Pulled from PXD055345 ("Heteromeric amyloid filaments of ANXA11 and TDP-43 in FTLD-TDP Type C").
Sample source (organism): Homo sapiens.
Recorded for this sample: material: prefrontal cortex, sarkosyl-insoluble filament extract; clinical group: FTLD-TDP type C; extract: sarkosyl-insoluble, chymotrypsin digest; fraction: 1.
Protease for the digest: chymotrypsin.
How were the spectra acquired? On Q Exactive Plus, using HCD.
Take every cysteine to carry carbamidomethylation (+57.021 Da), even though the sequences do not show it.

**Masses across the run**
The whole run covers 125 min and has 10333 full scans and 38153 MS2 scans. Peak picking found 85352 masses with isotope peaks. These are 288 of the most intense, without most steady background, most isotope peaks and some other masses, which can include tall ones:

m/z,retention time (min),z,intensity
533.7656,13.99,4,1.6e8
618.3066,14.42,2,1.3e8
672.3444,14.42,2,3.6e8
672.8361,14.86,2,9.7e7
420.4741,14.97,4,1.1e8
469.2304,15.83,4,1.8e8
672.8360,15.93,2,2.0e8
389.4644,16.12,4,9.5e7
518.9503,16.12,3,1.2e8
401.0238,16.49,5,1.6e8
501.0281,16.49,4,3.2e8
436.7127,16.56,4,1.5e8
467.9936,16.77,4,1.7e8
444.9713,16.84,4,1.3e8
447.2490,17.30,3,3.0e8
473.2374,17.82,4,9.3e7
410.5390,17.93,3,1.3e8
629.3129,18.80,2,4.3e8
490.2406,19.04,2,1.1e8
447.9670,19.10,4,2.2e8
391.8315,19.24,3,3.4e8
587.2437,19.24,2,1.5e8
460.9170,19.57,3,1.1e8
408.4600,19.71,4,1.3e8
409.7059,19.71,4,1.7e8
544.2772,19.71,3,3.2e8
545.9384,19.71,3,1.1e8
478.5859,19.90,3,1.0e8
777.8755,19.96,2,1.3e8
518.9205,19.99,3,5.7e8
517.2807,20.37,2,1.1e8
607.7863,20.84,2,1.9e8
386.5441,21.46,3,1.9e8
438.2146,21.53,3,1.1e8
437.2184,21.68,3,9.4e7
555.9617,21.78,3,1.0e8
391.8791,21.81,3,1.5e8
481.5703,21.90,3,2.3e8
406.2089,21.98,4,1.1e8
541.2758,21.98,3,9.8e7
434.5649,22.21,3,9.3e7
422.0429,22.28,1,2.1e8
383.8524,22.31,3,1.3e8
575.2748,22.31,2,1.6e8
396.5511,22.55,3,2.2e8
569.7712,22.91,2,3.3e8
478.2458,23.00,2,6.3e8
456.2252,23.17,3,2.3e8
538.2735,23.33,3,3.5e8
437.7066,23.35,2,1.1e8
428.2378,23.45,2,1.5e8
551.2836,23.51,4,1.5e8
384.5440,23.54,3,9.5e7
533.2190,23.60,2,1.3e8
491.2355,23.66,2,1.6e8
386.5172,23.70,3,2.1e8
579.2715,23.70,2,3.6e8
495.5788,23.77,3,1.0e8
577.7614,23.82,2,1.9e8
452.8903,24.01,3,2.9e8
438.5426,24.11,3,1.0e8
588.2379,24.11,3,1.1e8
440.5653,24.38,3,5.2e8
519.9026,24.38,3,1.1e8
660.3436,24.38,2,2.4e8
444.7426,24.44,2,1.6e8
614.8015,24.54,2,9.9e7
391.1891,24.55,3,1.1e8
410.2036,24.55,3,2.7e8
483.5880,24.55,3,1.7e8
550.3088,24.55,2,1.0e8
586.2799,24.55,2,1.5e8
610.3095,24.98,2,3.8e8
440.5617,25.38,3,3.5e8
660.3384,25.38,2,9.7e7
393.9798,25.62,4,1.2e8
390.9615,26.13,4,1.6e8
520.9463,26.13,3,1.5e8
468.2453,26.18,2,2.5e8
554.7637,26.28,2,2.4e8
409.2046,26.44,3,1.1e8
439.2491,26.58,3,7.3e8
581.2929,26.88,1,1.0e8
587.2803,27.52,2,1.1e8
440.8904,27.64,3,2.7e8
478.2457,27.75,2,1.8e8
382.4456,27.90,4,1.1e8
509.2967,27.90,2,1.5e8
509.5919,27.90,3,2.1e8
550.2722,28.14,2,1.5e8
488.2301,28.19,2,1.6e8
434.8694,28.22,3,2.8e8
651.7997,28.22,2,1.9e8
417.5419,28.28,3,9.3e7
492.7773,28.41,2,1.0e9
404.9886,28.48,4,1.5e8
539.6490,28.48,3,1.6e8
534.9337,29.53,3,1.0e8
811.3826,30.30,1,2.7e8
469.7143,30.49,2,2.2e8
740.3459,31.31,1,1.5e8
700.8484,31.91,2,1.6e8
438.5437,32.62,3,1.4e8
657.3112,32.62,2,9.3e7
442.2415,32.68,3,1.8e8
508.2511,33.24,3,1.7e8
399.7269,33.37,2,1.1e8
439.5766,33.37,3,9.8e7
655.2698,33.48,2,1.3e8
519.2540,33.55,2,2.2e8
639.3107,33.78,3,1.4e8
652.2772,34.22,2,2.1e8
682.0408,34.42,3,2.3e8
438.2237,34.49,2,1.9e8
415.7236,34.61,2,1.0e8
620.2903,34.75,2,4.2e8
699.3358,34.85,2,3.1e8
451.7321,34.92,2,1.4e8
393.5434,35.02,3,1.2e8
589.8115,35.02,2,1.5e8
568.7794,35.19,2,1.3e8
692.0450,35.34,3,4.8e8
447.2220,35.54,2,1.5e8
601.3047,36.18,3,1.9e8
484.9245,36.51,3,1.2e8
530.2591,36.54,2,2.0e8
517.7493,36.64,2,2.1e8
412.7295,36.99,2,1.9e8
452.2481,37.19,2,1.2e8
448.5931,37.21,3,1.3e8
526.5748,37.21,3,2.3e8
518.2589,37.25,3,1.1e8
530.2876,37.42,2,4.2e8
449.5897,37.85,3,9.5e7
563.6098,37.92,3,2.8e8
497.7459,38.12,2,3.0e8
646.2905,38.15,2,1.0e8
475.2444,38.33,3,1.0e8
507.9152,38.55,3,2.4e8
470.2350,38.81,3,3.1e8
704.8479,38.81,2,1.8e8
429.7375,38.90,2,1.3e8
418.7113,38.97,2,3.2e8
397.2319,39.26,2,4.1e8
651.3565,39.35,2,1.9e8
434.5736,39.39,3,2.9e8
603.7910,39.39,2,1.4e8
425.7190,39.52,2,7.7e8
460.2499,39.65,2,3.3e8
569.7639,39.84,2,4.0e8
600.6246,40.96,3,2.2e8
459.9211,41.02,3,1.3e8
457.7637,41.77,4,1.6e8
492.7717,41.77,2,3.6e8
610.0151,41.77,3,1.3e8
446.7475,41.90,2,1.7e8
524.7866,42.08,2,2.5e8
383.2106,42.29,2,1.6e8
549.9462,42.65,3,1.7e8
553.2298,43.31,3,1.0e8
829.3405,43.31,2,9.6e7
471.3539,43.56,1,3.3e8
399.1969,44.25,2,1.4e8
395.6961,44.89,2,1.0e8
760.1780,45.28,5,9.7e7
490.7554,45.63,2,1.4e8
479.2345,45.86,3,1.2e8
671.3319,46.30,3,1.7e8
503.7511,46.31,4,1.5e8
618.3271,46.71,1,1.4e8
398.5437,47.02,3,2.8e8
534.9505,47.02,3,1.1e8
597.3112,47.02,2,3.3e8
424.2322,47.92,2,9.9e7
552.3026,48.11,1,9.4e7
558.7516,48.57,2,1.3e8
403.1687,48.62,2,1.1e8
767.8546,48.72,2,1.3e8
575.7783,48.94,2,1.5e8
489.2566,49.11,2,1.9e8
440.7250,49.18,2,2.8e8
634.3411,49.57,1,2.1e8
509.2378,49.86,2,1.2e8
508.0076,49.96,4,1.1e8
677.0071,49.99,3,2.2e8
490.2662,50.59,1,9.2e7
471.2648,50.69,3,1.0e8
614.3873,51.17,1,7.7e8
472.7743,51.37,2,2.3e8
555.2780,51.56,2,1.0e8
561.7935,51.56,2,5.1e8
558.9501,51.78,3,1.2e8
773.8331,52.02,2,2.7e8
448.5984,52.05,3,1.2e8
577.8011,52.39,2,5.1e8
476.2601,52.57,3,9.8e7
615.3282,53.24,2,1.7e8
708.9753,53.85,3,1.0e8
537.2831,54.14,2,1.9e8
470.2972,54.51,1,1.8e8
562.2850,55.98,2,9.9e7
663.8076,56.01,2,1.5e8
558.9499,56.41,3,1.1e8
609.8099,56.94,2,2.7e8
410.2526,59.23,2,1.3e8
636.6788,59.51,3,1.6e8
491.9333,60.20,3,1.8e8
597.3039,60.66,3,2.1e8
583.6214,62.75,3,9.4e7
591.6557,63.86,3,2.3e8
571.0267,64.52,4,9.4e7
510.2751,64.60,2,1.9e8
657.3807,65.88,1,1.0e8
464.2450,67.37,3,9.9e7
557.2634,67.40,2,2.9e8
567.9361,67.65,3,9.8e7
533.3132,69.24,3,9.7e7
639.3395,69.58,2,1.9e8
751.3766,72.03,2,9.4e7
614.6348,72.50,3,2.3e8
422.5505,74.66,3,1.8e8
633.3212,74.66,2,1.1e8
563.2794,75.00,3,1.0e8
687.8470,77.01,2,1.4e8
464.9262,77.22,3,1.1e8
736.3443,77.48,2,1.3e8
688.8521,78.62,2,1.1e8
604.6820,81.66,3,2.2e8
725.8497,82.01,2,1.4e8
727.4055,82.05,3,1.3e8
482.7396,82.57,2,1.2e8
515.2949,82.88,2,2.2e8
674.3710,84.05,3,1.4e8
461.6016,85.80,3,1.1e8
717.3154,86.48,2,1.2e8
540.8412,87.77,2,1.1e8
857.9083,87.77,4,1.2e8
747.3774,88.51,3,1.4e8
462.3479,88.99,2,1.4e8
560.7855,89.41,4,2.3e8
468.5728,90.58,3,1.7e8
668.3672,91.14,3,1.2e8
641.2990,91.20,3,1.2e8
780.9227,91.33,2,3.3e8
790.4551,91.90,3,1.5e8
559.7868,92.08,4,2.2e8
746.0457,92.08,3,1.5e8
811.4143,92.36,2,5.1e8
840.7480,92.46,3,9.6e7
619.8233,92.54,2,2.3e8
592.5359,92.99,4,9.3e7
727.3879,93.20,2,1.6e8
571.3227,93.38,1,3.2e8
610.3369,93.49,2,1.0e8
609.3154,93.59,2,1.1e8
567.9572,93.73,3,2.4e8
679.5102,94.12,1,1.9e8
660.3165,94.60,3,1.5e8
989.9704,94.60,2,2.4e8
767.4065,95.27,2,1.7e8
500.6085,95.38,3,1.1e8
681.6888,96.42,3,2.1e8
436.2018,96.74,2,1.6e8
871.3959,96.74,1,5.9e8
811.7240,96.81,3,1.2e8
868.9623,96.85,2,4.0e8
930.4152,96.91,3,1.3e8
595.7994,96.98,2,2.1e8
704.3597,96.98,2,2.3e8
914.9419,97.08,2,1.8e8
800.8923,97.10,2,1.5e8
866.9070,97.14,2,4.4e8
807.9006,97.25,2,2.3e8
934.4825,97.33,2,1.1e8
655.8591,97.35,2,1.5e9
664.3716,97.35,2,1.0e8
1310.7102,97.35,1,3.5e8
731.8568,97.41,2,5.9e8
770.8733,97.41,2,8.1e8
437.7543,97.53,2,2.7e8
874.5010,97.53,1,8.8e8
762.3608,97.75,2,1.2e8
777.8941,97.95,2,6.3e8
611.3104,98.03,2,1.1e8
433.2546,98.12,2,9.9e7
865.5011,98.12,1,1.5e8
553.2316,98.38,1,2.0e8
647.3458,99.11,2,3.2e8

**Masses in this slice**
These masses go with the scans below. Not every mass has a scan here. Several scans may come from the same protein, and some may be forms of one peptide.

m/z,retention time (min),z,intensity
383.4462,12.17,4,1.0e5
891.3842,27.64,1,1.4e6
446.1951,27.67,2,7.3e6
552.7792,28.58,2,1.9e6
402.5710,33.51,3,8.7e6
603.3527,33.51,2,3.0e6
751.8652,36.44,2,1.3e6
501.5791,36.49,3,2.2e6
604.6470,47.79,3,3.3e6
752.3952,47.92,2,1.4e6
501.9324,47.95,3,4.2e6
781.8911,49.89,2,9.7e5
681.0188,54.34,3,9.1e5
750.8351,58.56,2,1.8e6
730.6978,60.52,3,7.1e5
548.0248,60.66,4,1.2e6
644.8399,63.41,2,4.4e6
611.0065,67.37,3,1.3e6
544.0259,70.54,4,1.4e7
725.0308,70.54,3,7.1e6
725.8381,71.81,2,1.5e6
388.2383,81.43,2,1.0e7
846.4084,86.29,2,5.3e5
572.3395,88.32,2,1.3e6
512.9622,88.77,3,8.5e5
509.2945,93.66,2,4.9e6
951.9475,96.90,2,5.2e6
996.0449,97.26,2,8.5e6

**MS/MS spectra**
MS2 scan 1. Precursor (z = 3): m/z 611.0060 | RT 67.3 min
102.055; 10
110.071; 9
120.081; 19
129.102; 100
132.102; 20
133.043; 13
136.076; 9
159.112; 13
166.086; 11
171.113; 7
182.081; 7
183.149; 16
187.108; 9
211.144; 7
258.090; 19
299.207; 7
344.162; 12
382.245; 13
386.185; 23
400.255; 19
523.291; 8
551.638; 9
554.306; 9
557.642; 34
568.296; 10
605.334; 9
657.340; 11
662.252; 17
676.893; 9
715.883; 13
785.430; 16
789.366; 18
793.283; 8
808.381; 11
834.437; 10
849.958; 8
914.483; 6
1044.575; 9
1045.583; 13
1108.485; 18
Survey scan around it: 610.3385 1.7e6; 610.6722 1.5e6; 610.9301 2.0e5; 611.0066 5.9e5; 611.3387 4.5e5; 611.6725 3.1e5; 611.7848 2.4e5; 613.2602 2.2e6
Peptide: KGITPCKPIDIKCSVL at M+2
Match confidence: 0.90
Protein: Dihydroxyacetone phosphate acyltransferase (GNPAT, O15228)
What each peak is:
132.10	y1
133.04	imm(C(cam))
299.21	b3
382.25	b4-H2O
400.26	b4
657.34	b6
785.43	b7
834.44	y7
1044.58	y9
1045.58	y9 13C

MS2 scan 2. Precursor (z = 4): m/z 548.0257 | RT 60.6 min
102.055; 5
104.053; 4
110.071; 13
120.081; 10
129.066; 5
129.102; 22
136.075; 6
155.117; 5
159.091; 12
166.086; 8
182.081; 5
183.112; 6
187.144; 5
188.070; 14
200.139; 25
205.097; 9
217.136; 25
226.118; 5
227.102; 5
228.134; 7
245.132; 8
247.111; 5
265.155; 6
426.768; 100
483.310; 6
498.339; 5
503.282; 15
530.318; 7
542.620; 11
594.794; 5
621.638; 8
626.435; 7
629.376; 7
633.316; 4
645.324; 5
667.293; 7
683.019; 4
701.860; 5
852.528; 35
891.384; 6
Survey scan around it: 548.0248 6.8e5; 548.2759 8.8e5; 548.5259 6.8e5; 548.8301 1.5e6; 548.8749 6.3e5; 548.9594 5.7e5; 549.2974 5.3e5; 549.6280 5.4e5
Peptide: NLVPRYIPQKQSEDM(+15.99)HAF
Match confidence: 0.60
Protein: Dihydroxyacetone phosphate acyltransferase (GNPAT, O15228), if the peptide is right
What each peak is:
102.06	imm(E)
104.05	imm(M)
110.07	imm(H)
120.08	imm(F)
136.08	imm(Y)
166.09	y1
200.14	a2
228.13	b2
621.64	y15+++
667.29	y11++

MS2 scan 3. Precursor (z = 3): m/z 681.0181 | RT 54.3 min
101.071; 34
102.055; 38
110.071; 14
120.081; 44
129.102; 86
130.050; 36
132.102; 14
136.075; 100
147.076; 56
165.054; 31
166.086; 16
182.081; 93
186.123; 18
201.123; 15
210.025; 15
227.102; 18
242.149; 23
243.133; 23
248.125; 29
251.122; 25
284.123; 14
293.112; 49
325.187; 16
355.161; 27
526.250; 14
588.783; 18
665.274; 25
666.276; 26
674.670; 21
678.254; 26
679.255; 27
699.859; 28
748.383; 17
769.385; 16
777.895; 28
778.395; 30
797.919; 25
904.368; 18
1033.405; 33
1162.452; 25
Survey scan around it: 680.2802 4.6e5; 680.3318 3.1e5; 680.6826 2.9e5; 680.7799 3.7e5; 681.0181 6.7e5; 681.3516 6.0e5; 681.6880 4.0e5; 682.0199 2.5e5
Peptide: AISREANSKADPSLNPEQL at M+1
Match confidence: 0.60
Protein: Protein kinase C and casein kinase substrate in neurons protein 2 (PACSIN2, Q9UNF0), if the peptide is right
What each peak is:
101.07	imm(Q)
102.06	imm(E)
132.10	y1
242.15	y2-H2O
243.13	y2-NH3
674.67	parent-H2O+++
769.39	b15-NH3++
777.90	b15++
778.40	b15++ 13C

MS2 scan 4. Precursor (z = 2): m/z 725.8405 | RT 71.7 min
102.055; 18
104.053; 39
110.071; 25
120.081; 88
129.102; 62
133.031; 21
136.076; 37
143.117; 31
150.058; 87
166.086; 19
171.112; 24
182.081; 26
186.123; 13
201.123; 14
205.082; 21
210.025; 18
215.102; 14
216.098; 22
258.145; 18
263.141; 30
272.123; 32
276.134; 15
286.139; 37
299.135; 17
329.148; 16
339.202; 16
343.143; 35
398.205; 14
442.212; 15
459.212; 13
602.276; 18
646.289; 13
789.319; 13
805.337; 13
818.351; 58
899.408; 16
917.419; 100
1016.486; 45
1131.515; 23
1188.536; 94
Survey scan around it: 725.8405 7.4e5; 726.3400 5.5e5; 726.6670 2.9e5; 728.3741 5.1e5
Peptide: KVDSGDSEVVDGLM
Match confidence: 0.99
Protein: Dihydroxyacetone phosphate acyltransferase (GNPAT, O15228)
What each peak is:
102.06	imm(E)
104.05	imm(M)
143.12	int(GL-CO)
150.06	y1
171.11	int(GL)
215.10	int(VD)
263.14	y2
272.12	int(VDG)
286.14	int(DGL)
459.21	b9++
602.28	b6
818.35	b8
899.41	b9-H2O
917.42	b9
1016.49	b10
1131.52	b11
1188.54	b12

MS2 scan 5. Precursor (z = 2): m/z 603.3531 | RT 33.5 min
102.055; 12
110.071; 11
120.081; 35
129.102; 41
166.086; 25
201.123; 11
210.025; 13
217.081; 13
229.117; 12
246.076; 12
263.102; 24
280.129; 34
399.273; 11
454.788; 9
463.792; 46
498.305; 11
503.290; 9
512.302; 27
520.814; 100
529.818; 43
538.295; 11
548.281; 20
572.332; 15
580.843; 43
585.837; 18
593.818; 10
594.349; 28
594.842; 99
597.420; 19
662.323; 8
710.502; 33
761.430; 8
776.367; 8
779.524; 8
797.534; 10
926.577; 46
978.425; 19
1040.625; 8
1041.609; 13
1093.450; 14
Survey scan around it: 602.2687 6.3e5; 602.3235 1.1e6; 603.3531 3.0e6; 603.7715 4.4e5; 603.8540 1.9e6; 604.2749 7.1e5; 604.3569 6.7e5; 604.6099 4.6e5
Peptide: KARKILSENF
Match confidence: 0.99
Protein: Dihydroxyacetone phosphate acyltransferase (GNPAT, O15228)
What each peak is:
102.06	imm(E)
120.08	imm(F)
166.09	y1
201.12	int(LS)
217.08	int(SE)
263.10	y2-NH3
280.13	y2
399.27	b7++
454.79	b8-H2O++
463.79	b8++
512.30	b9-NH3++
520.81	b9++
594.35	parent-H2O++
594.84	parent-NH3++
597.42	b5
710.50	b6
779.52	b7-H2O
797.53	b7
926.58	b8
1040.63	b9

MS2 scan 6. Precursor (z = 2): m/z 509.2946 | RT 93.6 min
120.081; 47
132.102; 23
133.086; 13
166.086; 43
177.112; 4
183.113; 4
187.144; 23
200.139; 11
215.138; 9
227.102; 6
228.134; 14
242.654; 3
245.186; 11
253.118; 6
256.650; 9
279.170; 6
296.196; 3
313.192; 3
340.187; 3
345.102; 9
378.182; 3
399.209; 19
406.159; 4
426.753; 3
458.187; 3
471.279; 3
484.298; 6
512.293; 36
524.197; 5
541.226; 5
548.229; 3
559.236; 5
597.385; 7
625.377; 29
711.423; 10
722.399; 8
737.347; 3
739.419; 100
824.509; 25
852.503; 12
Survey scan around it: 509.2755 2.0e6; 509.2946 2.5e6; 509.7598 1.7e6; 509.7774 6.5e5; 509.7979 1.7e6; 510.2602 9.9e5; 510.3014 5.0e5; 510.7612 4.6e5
Peptide: RNQLLNIF
Match confidence: 0.99
Protein: Dihydroxyacetone phosphate acyltransferase (GNPAT, O15228)
What each peak is:
120.08	imm(F)
166.09	y1
200.14	int(LN-CO)
228.13	int(LN)
256.65	b4++
279.17	y2
313.19	b5++
399.21	b3
426.75	b7++
484.30	a4
512.29	b4
597.39	a5
625.38	b5
711.42	a6
722.40	b6-NH3
739.42	b6
824.51	a7
852.50	b7

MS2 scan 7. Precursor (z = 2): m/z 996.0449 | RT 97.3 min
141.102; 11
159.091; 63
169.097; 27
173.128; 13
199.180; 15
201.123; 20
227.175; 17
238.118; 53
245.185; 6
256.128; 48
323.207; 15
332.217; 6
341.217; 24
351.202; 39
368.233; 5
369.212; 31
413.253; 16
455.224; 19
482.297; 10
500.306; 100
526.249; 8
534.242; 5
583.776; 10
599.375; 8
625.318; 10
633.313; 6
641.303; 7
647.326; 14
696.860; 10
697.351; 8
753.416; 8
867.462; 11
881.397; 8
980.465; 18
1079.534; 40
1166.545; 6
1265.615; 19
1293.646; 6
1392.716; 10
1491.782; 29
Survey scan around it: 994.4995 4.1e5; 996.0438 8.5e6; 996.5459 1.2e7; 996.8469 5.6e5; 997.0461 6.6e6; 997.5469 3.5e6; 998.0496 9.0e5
Peptide: LIWPDNKPAEEVVPASIL
Match confidence: 0.90
Protein: Dihydroxyacetone phosphate acyltransferase (GNPAT, O15228)
What each peak is:
141.10	int(PA-CO)
159.09	imm(W)
169.10	int(PA)
173.13	int(SI-CO)
199.18	a2
201.12	int(SI)
227.18	b2
238.12	int(PAS-H2O)
245.19	y2
256.13	int(PAS)
332.22	y3
369.21	int(PASI)
413.25	b3
455.22	int(PDNK)
482.30	y5-H2O
500.31	y5
526.25	int(PAEEV)
599.38	y6
625.32	int(PAEEVV)
647.33	b11++
696.86	b12++
1293.65	b11
1392.72	b12
1491.78	b13

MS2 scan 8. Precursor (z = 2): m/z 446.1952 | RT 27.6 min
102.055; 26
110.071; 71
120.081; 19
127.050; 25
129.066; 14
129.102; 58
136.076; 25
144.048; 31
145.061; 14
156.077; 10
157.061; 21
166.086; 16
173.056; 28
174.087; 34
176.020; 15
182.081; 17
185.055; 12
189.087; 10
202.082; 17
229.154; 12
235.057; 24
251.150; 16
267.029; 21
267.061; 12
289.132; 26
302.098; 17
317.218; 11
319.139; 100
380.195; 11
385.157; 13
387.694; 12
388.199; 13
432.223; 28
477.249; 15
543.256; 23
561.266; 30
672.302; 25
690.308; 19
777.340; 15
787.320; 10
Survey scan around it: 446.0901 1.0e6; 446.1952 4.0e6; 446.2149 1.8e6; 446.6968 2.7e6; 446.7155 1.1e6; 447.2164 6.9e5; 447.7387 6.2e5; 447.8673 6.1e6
Peptide: NSEEIHY
Match confidence: 0.99
Protein: Dihydroxyacetone phosphate acyltransferase (GNPAT, O15228)
What each peak is:
102.06	imm(E)
110.07	imm(H)
136.08	imm(Y)
174.09	a2
182.08	y1
185.06	b2-NH3
202.08	b2
251.15	int(IH)
319.14	y2
380.20	int(EIH)
432.22	y3
543.26	y4-H2O
561.27	y4
672.30	y5-H2O
690.31	y5
777.34	y6

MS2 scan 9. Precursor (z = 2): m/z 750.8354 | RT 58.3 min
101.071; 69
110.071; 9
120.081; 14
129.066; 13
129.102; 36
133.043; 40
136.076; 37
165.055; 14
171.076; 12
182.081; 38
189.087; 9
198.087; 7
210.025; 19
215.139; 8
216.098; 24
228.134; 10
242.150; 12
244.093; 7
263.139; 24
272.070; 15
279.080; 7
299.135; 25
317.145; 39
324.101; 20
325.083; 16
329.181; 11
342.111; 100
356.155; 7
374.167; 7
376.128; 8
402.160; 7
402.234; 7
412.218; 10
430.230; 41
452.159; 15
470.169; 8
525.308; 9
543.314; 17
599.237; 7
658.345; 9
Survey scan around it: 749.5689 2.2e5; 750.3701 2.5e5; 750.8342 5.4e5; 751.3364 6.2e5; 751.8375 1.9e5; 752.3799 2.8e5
Peptide: TSQLLDQGTSQCY
Match confidence: 0.99
Protein: Dihydroxyacetone phosphate acyltransferase (GNPAT, O15228)
What each peak is:
101.07	imm(Q)
133.04	imm(C(cam))
136.08	imm(Y)
171.08	b2-H2O
182.08	y1
189.09	b2
198.09	int(SQ-H2O)
216.10	int(SQ)
242.15	int(QL)
244.09	int(DQ)
299.14	b3-H2O
317.15	b3
324.10	y2-H2O
329.18	int(SQL)
342.11	y2
374.17	int(QGTS)
376.13	int(SQC)
402.16	int(DQGT)
402.23	a4
412.22	b4-H2O
430.23	b4
452.16	y3-H2O
470.17	y3
525.31	b5-H2O
543.31	b5
658.35	b6

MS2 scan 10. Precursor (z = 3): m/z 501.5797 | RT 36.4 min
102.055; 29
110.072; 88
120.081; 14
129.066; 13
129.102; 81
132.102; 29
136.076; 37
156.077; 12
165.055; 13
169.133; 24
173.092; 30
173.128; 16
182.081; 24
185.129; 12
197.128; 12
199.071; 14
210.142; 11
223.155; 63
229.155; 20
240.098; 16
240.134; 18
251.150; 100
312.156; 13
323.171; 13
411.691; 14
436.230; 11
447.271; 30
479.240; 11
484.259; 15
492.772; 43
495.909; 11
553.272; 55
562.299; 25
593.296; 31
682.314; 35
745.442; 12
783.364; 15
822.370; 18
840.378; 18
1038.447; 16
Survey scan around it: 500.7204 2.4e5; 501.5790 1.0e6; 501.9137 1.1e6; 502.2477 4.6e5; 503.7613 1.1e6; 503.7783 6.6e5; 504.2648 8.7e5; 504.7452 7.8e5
Peptide: HLPVDTGTENRTY
Match confidence: 0.99
Protein: Protein FAM168A (FAM168A, Q92567)
What each peak is:
102.06	imm(E)
110.07	imm(H)
136.08	imm(Y)
169.13	int(PV-CO)
182.08	y1
197.13	int(PV)
223.16	a2
251.15	b2
312.16	int(PVD)
323.17	b6-H2O++
411.69	y7-H2O++
447.27	b4
553.27	y4
562.30	b5
682.31	y5
783.36	y6
822.37	y7-H2O
840.38	y7
1038.45	y9-H2O

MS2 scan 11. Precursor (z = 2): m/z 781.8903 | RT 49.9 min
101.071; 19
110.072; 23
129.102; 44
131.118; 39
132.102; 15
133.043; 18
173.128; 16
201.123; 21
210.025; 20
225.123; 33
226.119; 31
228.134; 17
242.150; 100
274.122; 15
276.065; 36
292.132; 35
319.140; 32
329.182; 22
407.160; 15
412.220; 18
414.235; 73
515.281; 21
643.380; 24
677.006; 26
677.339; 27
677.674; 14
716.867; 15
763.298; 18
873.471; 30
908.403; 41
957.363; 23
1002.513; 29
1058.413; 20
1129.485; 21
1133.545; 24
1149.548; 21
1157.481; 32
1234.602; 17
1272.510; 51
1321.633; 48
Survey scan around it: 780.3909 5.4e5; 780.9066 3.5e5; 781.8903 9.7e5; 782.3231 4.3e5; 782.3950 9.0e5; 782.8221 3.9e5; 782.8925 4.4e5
Peptide: IQSTMETEKTPQGL
Match confidence: 0.99
Protein: EKC/KEOPS complex subunit TP53RK (TP53RK, Q96S44)
What each peak is:
101.07	imm(Q)
132.10	y1
225.12	b2-NH3
226.12	int(PQ)
242.15	b2
329.18	b3
412.22	b4-H2O
414.24	y4
515.28	y5
643.38	y6
873.47	y8
1002.51	y9
1133.55	y10
1149.55	b10
1234.60	y11
1321.63	y12

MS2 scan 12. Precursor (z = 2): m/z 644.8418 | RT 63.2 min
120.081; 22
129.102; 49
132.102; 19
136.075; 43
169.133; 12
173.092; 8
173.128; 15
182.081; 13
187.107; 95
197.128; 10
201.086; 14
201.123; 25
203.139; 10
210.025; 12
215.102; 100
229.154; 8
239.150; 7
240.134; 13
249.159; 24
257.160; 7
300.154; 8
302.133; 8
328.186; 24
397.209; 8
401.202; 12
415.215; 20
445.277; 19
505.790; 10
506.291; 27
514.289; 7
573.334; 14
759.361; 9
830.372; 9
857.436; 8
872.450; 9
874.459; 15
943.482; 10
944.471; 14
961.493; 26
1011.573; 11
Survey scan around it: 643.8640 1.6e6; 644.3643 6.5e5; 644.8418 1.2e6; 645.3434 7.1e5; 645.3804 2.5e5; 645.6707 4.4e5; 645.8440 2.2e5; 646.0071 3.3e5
Peptide: DVLSSDVQKNAL
Match confidence: 0.99
Protein: Dihydroxyacetone phosphate acyltransferase (GNPAT, O15228)
What each peak is:
132.10	y1
173.13	int(LS-CO)
187.11	a2
201.12	int(LS)
203.14	y2
215.10	b2
257.16	int(QK)
300.15	y3-NH3
302.13	int(SDV)
328.19	b3
397.21	b4-H2O
415.22	b4
445.28	y4
573.33	y5
857.44	y8-NH3
874.46	y8
943.48	y9-H2O
944.47	y9-NH3
961.49	y9

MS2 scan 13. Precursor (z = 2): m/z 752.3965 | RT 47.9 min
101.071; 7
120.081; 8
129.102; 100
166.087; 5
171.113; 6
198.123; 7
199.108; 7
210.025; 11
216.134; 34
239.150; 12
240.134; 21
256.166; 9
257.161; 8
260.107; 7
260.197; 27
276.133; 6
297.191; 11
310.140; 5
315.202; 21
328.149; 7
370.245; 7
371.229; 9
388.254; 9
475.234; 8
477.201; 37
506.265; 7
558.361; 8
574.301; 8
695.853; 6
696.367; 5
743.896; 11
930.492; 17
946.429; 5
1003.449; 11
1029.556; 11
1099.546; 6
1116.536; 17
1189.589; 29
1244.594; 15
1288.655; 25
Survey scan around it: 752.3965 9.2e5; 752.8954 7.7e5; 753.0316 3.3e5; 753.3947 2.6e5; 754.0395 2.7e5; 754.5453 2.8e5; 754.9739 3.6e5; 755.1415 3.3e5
Peptide: SKVCVNEEGIQKL
Match confidence: 0.99
Protein: Dihydroxyacetone phosphate acyltransferase (GNPAT, O15228)
What each peak is:
101.07	imm(Q)
171.11	int(GI)
198.12	b2-H2O
199.11	b2-NH3
216.13	b2
257.16	int(QK)
260.11	int(VC)
260.20	y2
297.19	b3-H2O
315.20	b3
370.25	y3-H2O
371.23	y3-NH3
388.25	y3
475.23	b4
558.36	y5
574.30	b5
930.49	y8
946.43	b8
1003.45	b9
1029.56	y9
1116.54	b10
1189.59	y10
1244.59	b11
1288.66	y11

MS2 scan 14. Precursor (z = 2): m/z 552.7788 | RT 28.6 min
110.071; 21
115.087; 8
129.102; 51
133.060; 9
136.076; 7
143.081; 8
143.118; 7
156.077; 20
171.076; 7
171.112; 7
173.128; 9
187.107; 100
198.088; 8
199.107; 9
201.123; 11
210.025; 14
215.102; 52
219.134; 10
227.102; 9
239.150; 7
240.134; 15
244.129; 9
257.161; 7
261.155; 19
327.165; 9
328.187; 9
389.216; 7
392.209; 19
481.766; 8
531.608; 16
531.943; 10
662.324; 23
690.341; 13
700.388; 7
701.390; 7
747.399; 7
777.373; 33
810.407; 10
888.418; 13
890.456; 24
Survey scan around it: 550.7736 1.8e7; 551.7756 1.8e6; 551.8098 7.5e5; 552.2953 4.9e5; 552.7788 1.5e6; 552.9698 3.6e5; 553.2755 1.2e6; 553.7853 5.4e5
Against scan 12, this peptide measures about 184.13 Da lighter. Recurring here: that scan's b2 and b3. Shifted by that mass: that scan's y4 to 261.16 (y2 here), y5 to 389.22 (y3 here), y8 to 690.34 (y6 here), y9 to 777.37 (y7 here).
Peptide: DVLSSDVQKN
Match confidence: 0.99
Protein: Dihydroxyacetone phosphate acyltransferase (GNPAT, O15228)
What each peak is:
133.06	y1
173.13	int(LS-CO)
187.11	a2
201.12	int(LS)
215.10	b2
244.13	y2-NH3
257.16	int(QK)
261.16	y2
328.19	b3
389.22	y3
690.34	y6
777.37	y7
890.46	y8

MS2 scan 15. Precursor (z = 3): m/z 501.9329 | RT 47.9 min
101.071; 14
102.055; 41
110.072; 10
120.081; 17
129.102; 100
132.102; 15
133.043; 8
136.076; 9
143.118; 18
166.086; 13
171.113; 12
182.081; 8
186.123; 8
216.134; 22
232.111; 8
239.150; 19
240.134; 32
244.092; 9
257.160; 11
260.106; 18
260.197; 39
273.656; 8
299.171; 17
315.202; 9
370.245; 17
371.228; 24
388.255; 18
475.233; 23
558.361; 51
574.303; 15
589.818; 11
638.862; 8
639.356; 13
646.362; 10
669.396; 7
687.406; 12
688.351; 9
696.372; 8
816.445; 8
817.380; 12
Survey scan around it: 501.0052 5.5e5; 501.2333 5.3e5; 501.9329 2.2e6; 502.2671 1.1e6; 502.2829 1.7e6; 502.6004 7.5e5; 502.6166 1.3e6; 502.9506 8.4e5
Same neutral mass as scan 13, in a different charge state and at about the same time. The peaks in common include that scan's b2, b3, b4, b5, y2, y3 and y5.
Peptide: SKVCVNEEGIQKL
Match confidence: 0.99
Protein: Dihydroxyacetone phosphate acyltransferase (GNPAT, O15228)
What each peak is:
101.07	imm(Q)
102.06	imm(E)
132.10	y1
133.04	imm(C(cam))
216.13	b2
260.20	y2
299.17	int(GIQ)
315.20	b3
370.25	y3-H2O
371.23	y3-NH3
388.26	y3
475.23	b4
558.36	y5
574.30	b5
669.40	y6-H2O
687.41	y6
688.35	b6
816.45	y7
817.38	b7

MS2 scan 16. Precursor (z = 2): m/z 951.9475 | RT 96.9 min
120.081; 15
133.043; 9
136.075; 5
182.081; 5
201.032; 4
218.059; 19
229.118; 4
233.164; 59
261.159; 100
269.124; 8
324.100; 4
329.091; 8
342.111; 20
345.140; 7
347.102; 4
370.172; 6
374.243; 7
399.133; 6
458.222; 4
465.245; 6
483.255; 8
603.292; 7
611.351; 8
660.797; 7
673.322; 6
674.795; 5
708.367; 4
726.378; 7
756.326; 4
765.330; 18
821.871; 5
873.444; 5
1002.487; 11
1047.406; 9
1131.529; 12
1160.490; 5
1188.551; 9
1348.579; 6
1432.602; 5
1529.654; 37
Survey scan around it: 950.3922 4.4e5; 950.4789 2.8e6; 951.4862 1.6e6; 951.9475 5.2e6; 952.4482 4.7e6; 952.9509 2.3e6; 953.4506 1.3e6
Peptide: IFLPGNTLKDFEEGCY
Match confidence: 0.99
Protein: Dihydroxyacetone phosphate acyltransferase (GNPAT, O15228)
What each peak is:
120.08	imm(F)
133.04	imm(C(cam))
136.08	imm(Y)
182.08	y1
218.06	int(GC)
233.16	a2
261.16	b2
269.12	int(PGN)
324.10	y2-H2O
329.09	int(EGC-H2O)
342.11	y2
347.10	int(EGC)
370.17	int(PGNT)
374.24	b3
399.13	y3
483.26	int(PGNTL)
611.35	int(PGNTLK)
726.38	b7-NH3
756.33	y13-H2O++
765.33	y13++
821.87	y14++
1047.41	y8
1160.49	y9
1432.60	y12
1529.65	y13

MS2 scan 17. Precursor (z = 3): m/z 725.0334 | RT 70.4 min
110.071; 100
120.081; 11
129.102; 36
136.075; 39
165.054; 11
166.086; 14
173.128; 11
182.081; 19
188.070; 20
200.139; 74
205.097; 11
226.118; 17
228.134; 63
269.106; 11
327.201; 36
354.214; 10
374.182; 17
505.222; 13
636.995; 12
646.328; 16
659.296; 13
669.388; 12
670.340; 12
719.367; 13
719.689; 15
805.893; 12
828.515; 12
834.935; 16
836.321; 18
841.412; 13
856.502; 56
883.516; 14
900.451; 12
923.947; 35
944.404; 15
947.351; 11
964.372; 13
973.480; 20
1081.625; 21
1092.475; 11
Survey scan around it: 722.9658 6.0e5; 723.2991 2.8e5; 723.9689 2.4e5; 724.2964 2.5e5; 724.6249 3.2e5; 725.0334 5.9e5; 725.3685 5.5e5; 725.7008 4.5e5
Peptide: NLVPRYIPQKQSEDMHAF
Match confidence: 0.99
Protein: Dihydroxyacetone phosphate acyltransferase (GNPAT, O15228)
What each peak is:
110.07	imm(H)
120.08	imm(F)
136.08	imm(Y)
166.09	y1
200.14	a2
226.12	int(PQ)
228.13	b2
269.11	int(MH)
327.20	b3
354.21	int(PQK)
374.18	y3
505.22	y4
659.30	y11++
669.39	b11++
834.94	b14++
836.32	y7
856.50	b7
900.45	b15++
923.95	y15++
947.35	y8-NH3
964.37	y8
973.48	y16++
1092.48	y9

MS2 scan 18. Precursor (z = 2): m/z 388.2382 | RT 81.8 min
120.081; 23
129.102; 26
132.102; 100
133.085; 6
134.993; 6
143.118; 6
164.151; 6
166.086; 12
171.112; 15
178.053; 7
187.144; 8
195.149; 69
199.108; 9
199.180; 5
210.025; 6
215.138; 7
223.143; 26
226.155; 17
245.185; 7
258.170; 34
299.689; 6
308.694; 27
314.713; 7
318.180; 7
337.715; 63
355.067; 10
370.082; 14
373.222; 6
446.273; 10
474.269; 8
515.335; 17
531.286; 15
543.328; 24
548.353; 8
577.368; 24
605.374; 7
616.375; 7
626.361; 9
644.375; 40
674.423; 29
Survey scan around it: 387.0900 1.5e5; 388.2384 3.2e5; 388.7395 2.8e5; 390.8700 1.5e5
Peptide: TPKFGLL
Match confidence: 0.99
Protein: Dihydroxyacetone phosphate acyltransferase (GNPAT, O15228)
What each peak is:
120.08	imm(F)
132.10	y1
171.11	a2
199.11	b2
226.16	int(PK)
245.19	y2
318.18	int(FGL)
337.72	y6++
373.22	int(PKF)
446.27	a4
474.27	b4
531.29	b5
543.33	int(PKFGL)
577.37	y5
626.36	b6-H2O
644.38	b6
674.42	y6

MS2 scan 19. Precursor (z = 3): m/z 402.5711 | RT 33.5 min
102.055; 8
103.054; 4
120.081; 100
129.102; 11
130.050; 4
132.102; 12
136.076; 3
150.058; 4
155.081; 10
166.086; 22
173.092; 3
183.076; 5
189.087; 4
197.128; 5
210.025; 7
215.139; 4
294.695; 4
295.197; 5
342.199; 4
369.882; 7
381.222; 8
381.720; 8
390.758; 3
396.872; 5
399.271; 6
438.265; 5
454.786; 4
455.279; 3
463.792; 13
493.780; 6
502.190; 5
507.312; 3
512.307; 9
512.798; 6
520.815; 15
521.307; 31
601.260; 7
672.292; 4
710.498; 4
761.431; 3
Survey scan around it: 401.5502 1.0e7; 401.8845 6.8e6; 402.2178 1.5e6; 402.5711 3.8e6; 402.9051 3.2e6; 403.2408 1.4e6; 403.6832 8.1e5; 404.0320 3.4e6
Same neutral mass as scan 5, in a different charge state and at about the same time. Recurring here: scan 5's b6, b7++, b8++, b9++ and y1.
Peptide: KARKILSENF
Match confidence: 0.90
Protein: Dihydroxyacetone phosphate acyltransferase (GNPAT, O15228)
What each peak is:
102.06	imm(E)
120.08	imm(F)
166.09	y1
390.76	b7-NH3++
399.27	b7++
454.79	b8-H2O++
455.28	b8-NH3++
463.79	b8++
520.82	b9++
710.50	b6

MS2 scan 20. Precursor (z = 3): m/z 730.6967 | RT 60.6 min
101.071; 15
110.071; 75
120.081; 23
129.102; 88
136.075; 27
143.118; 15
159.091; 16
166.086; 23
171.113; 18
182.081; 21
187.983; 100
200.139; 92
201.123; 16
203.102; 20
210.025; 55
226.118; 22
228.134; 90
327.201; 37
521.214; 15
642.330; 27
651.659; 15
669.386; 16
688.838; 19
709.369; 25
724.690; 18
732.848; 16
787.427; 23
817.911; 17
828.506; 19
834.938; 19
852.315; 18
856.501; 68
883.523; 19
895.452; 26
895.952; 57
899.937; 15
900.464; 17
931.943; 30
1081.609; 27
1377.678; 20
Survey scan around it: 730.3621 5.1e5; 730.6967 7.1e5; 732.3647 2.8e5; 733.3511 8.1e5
Peptide: NLVPRYIPQKQSEDM(+15.99)HAF at M+1
Match confidence: 0.85
Protein: Dihydroxyacetone phosphate acyltransferase (GNPAT, O15228)
What each peak is:
101.07	imm(Q)
110.07	imm(H)
120.08	imm(F)
136.08	imm(Y)
166.09	y1
200.14	a2
226.12	int(PQ)
228.13	b2
327.20	b3
521.21	y4
669.39	b11++
724.69	parent-NH3+++
828.51	a7
834.94	b14++
852.32	y7
856.50	b7
899.94	b15-NH3++
931.94	y15++
1081.61	b9

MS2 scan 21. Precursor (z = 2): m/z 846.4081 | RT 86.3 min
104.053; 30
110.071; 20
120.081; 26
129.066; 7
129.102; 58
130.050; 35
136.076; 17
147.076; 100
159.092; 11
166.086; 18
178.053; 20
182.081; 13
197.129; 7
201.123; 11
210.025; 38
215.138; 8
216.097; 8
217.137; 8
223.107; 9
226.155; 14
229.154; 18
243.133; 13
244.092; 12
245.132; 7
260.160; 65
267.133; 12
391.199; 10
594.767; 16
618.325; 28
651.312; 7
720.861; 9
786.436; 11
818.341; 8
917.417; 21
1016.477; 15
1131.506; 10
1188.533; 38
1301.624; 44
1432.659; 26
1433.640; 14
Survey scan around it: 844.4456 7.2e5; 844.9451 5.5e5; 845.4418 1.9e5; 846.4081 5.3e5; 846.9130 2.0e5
Against scan 4, this peptide measures about 241.14 Da heavier. Recurring here: that scan's b8, b9, b10, b11 and b12. Moved by the same mass: scan 4's y1 to 391.20 (y3 here).
Peptide: KVDSGDSEVVDGLMLQ
Match confidence: 0.99
Protein: Dihydroxyacetone phosphate acyltransferase (GNPAT, O15228)
What each peak is:
104.05	imm(M)
129.07	y1-H2O
130.05	y1-NH3
147.08	y1
217.14	int(LM-CO)
243.13	y2-NH3
245.13	int(LM)
260.16	y2
391.20	y3
594.77	b12++
651.31	b13++
818.34	b8
917.42	b9
1016.48	b10
1131.51	b11
1188.53	b12
1301.62	b13
1432.66	b14

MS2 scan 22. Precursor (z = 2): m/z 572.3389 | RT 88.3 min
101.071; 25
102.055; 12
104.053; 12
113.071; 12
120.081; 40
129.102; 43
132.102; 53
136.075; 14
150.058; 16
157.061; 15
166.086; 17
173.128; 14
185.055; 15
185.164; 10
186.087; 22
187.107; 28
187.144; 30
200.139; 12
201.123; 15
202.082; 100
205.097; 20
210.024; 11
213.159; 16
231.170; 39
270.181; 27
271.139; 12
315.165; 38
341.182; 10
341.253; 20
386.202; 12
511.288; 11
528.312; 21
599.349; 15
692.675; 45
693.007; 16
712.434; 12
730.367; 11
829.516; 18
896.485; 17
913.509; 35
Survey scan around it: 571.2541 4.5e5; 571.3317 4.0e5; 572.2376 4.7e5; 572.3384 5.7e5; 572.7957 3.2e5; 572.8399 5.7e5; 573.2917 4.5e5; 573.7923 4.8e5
Peptide: SNLAKTIGQVL
Match confidence: 0.99
Protein: EKC/KEOPS complex subunit TP53RK (TP53RK, Q96S44)
What each peak is:
101.07	imm(Q)
132.10	y1
185.06	b2-NH3
202.08	b2
213.16	y2-H2O
231.17	y2
315.17	b3
386.20	b4
829.52	y8
896.49	b9-NH3
913.51	b9

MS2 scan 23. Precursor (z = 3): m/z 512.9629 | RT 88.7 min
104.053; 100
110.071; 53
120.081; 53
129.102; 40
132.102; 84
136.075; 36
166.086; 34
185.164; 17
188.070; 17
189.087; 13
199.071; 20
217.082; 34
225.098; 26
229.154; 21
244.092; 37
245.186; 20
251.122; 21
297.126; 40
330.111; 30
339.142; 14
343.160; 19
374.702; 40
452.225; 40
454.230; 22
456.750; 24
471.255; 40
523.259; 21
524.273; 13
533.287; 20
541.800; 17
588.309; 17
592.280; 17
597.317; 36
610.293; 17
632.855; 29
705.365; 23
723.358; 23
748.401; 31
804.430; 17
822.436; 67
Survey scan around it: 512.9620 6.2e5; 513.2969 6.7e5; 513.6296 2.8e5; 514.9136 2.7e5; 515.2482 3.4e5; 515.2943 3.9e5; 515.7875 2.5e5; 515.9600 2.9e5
Peptide: HSNIASLVKDQVIL
Match confidence: 0.99
Protein: Dihydroxyacetone phosphate acyltransferase (GNPAT, O15228)
What each peak is:
110.07	imm(H)
132.10	y1
225.10	b2
245.19	y2
339.14	b3
343.16	int(DQV)
452.23	b4
471.26	int(VKDQ)
523.26	b5
533.29	b10++
588.31	b11-H2O++
592.28	b6-H2O
597.32	b11++
610.29	b6
705.37	b7-H2O
804.43	b8-H2O

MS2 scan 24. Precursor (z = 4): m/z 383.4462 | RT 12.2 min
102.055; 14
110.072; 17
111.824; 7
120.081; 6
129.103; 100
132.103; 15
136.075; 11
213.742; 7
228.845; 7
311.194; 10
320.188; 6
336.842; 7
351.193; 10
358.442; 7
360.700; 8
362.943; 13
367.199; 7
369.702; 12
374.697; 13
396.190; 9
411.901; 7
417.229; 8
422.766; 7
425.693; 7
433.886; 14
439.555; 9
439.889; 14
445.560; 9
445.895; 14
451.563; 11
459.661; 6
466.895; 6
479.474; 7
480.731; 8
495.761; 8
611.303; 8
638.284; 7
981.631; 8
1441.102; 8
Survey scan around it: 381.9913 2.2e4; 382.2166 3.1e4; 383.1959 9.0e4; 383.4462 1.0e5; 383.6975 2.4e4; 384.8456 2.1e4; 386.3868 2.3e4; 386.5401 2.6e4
Peptide: unassigned

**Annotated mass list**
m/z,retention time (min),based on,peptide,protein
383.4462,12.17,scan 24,not assigned,-
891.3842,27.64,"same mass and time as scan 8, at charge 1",NSEEIHY,GNPAT
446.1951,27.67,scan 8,NSEEIHY,GNPAT
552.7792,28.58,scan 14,DVLSSDVQKN,GNPAT
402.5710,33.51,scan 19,KARKILSENF,GNPAT
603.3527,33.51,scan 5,KARKILSENF,GNPAT
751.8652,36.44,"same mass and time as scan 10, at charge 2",HLPVDTGTENRTY,FAM168A
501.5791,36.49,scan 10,HLPVDTGTENRTY,FAM168A
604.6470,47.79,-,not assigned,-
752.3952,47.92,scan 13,SKVCVNEEGIQKL,GNPAT
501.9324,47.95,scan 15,SKVCVNEEGIQKL,GNPAT
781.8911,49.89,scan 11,IQSTMETEKTPQGL,TP53RK
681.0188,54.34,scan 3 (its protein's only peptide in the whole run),AISREANSKADPSLNPEQL at M+1 (uncertain),"PACSIN2, if the peptide is right (rests on one peptide)"
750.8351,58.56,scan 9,TSQLLDQGTSQCY,GNPAT
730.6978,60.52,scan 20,NLVPRYIPQKQSEDM(+15.99)HAF at M+1,GNPAT
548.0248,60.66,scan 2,NLVPRYIPQKQSEDM(+15.99)HAF (uncertain),"GNPAT, if the peptide is right"
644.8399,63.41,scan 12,DVLSSDVQKNAL,GNPAT
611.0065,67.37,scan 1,KGITPCKPIDIKCSVL at M+2,GNPAT
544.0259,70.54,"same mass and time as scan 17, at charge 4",NLVPRYIPQKQSEDMHAF,GNPAT
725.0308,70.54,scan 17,NLVPRYIPQKQSEDMHAF,GNPAT
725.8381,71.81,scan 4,KVDSGDSEVVDGLM,GNPAT
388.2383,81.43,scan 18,TPKFGLL,GNPAT
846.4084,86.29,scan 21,KVDSGDSEVVDGLMLQ,GNPAT
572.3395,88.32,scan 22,SNLAKTIGQVL,TP53RK
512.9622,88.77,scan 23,HSNIASLVKDQVIL,GNPAT
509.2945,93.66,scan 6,RNQLLNIF,GNPAT
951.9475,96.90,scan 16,IFLPGNTLKDFEEGCY,GNPAT
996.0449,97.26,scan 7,LIWPDNKPAEEVVPASIL,GNPAT

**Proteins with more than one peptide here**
- Scans 1, 4, 5, 6, 7, 8, 9, 12, 13, 14, 15, 16, 17, 18, 19, 20, 21 and 23: 15 peptides of Dihydroxyacetone phosphate acyltransferase (GNPAT, O15228). These scans cover residues 61-83, 135-147, 254-260, 312-321, 348-365, 423-440, 442-471, 482-489, 526-541 and 608-632 of its 680 residues. Scan 2 may belong here too.
- Scans 11 and 22: 2 peptides of EKC/KEOPS complex subunit TP53RK (TP53RK, Q96S44). These scans cover residues 126-150 of its 253 residues.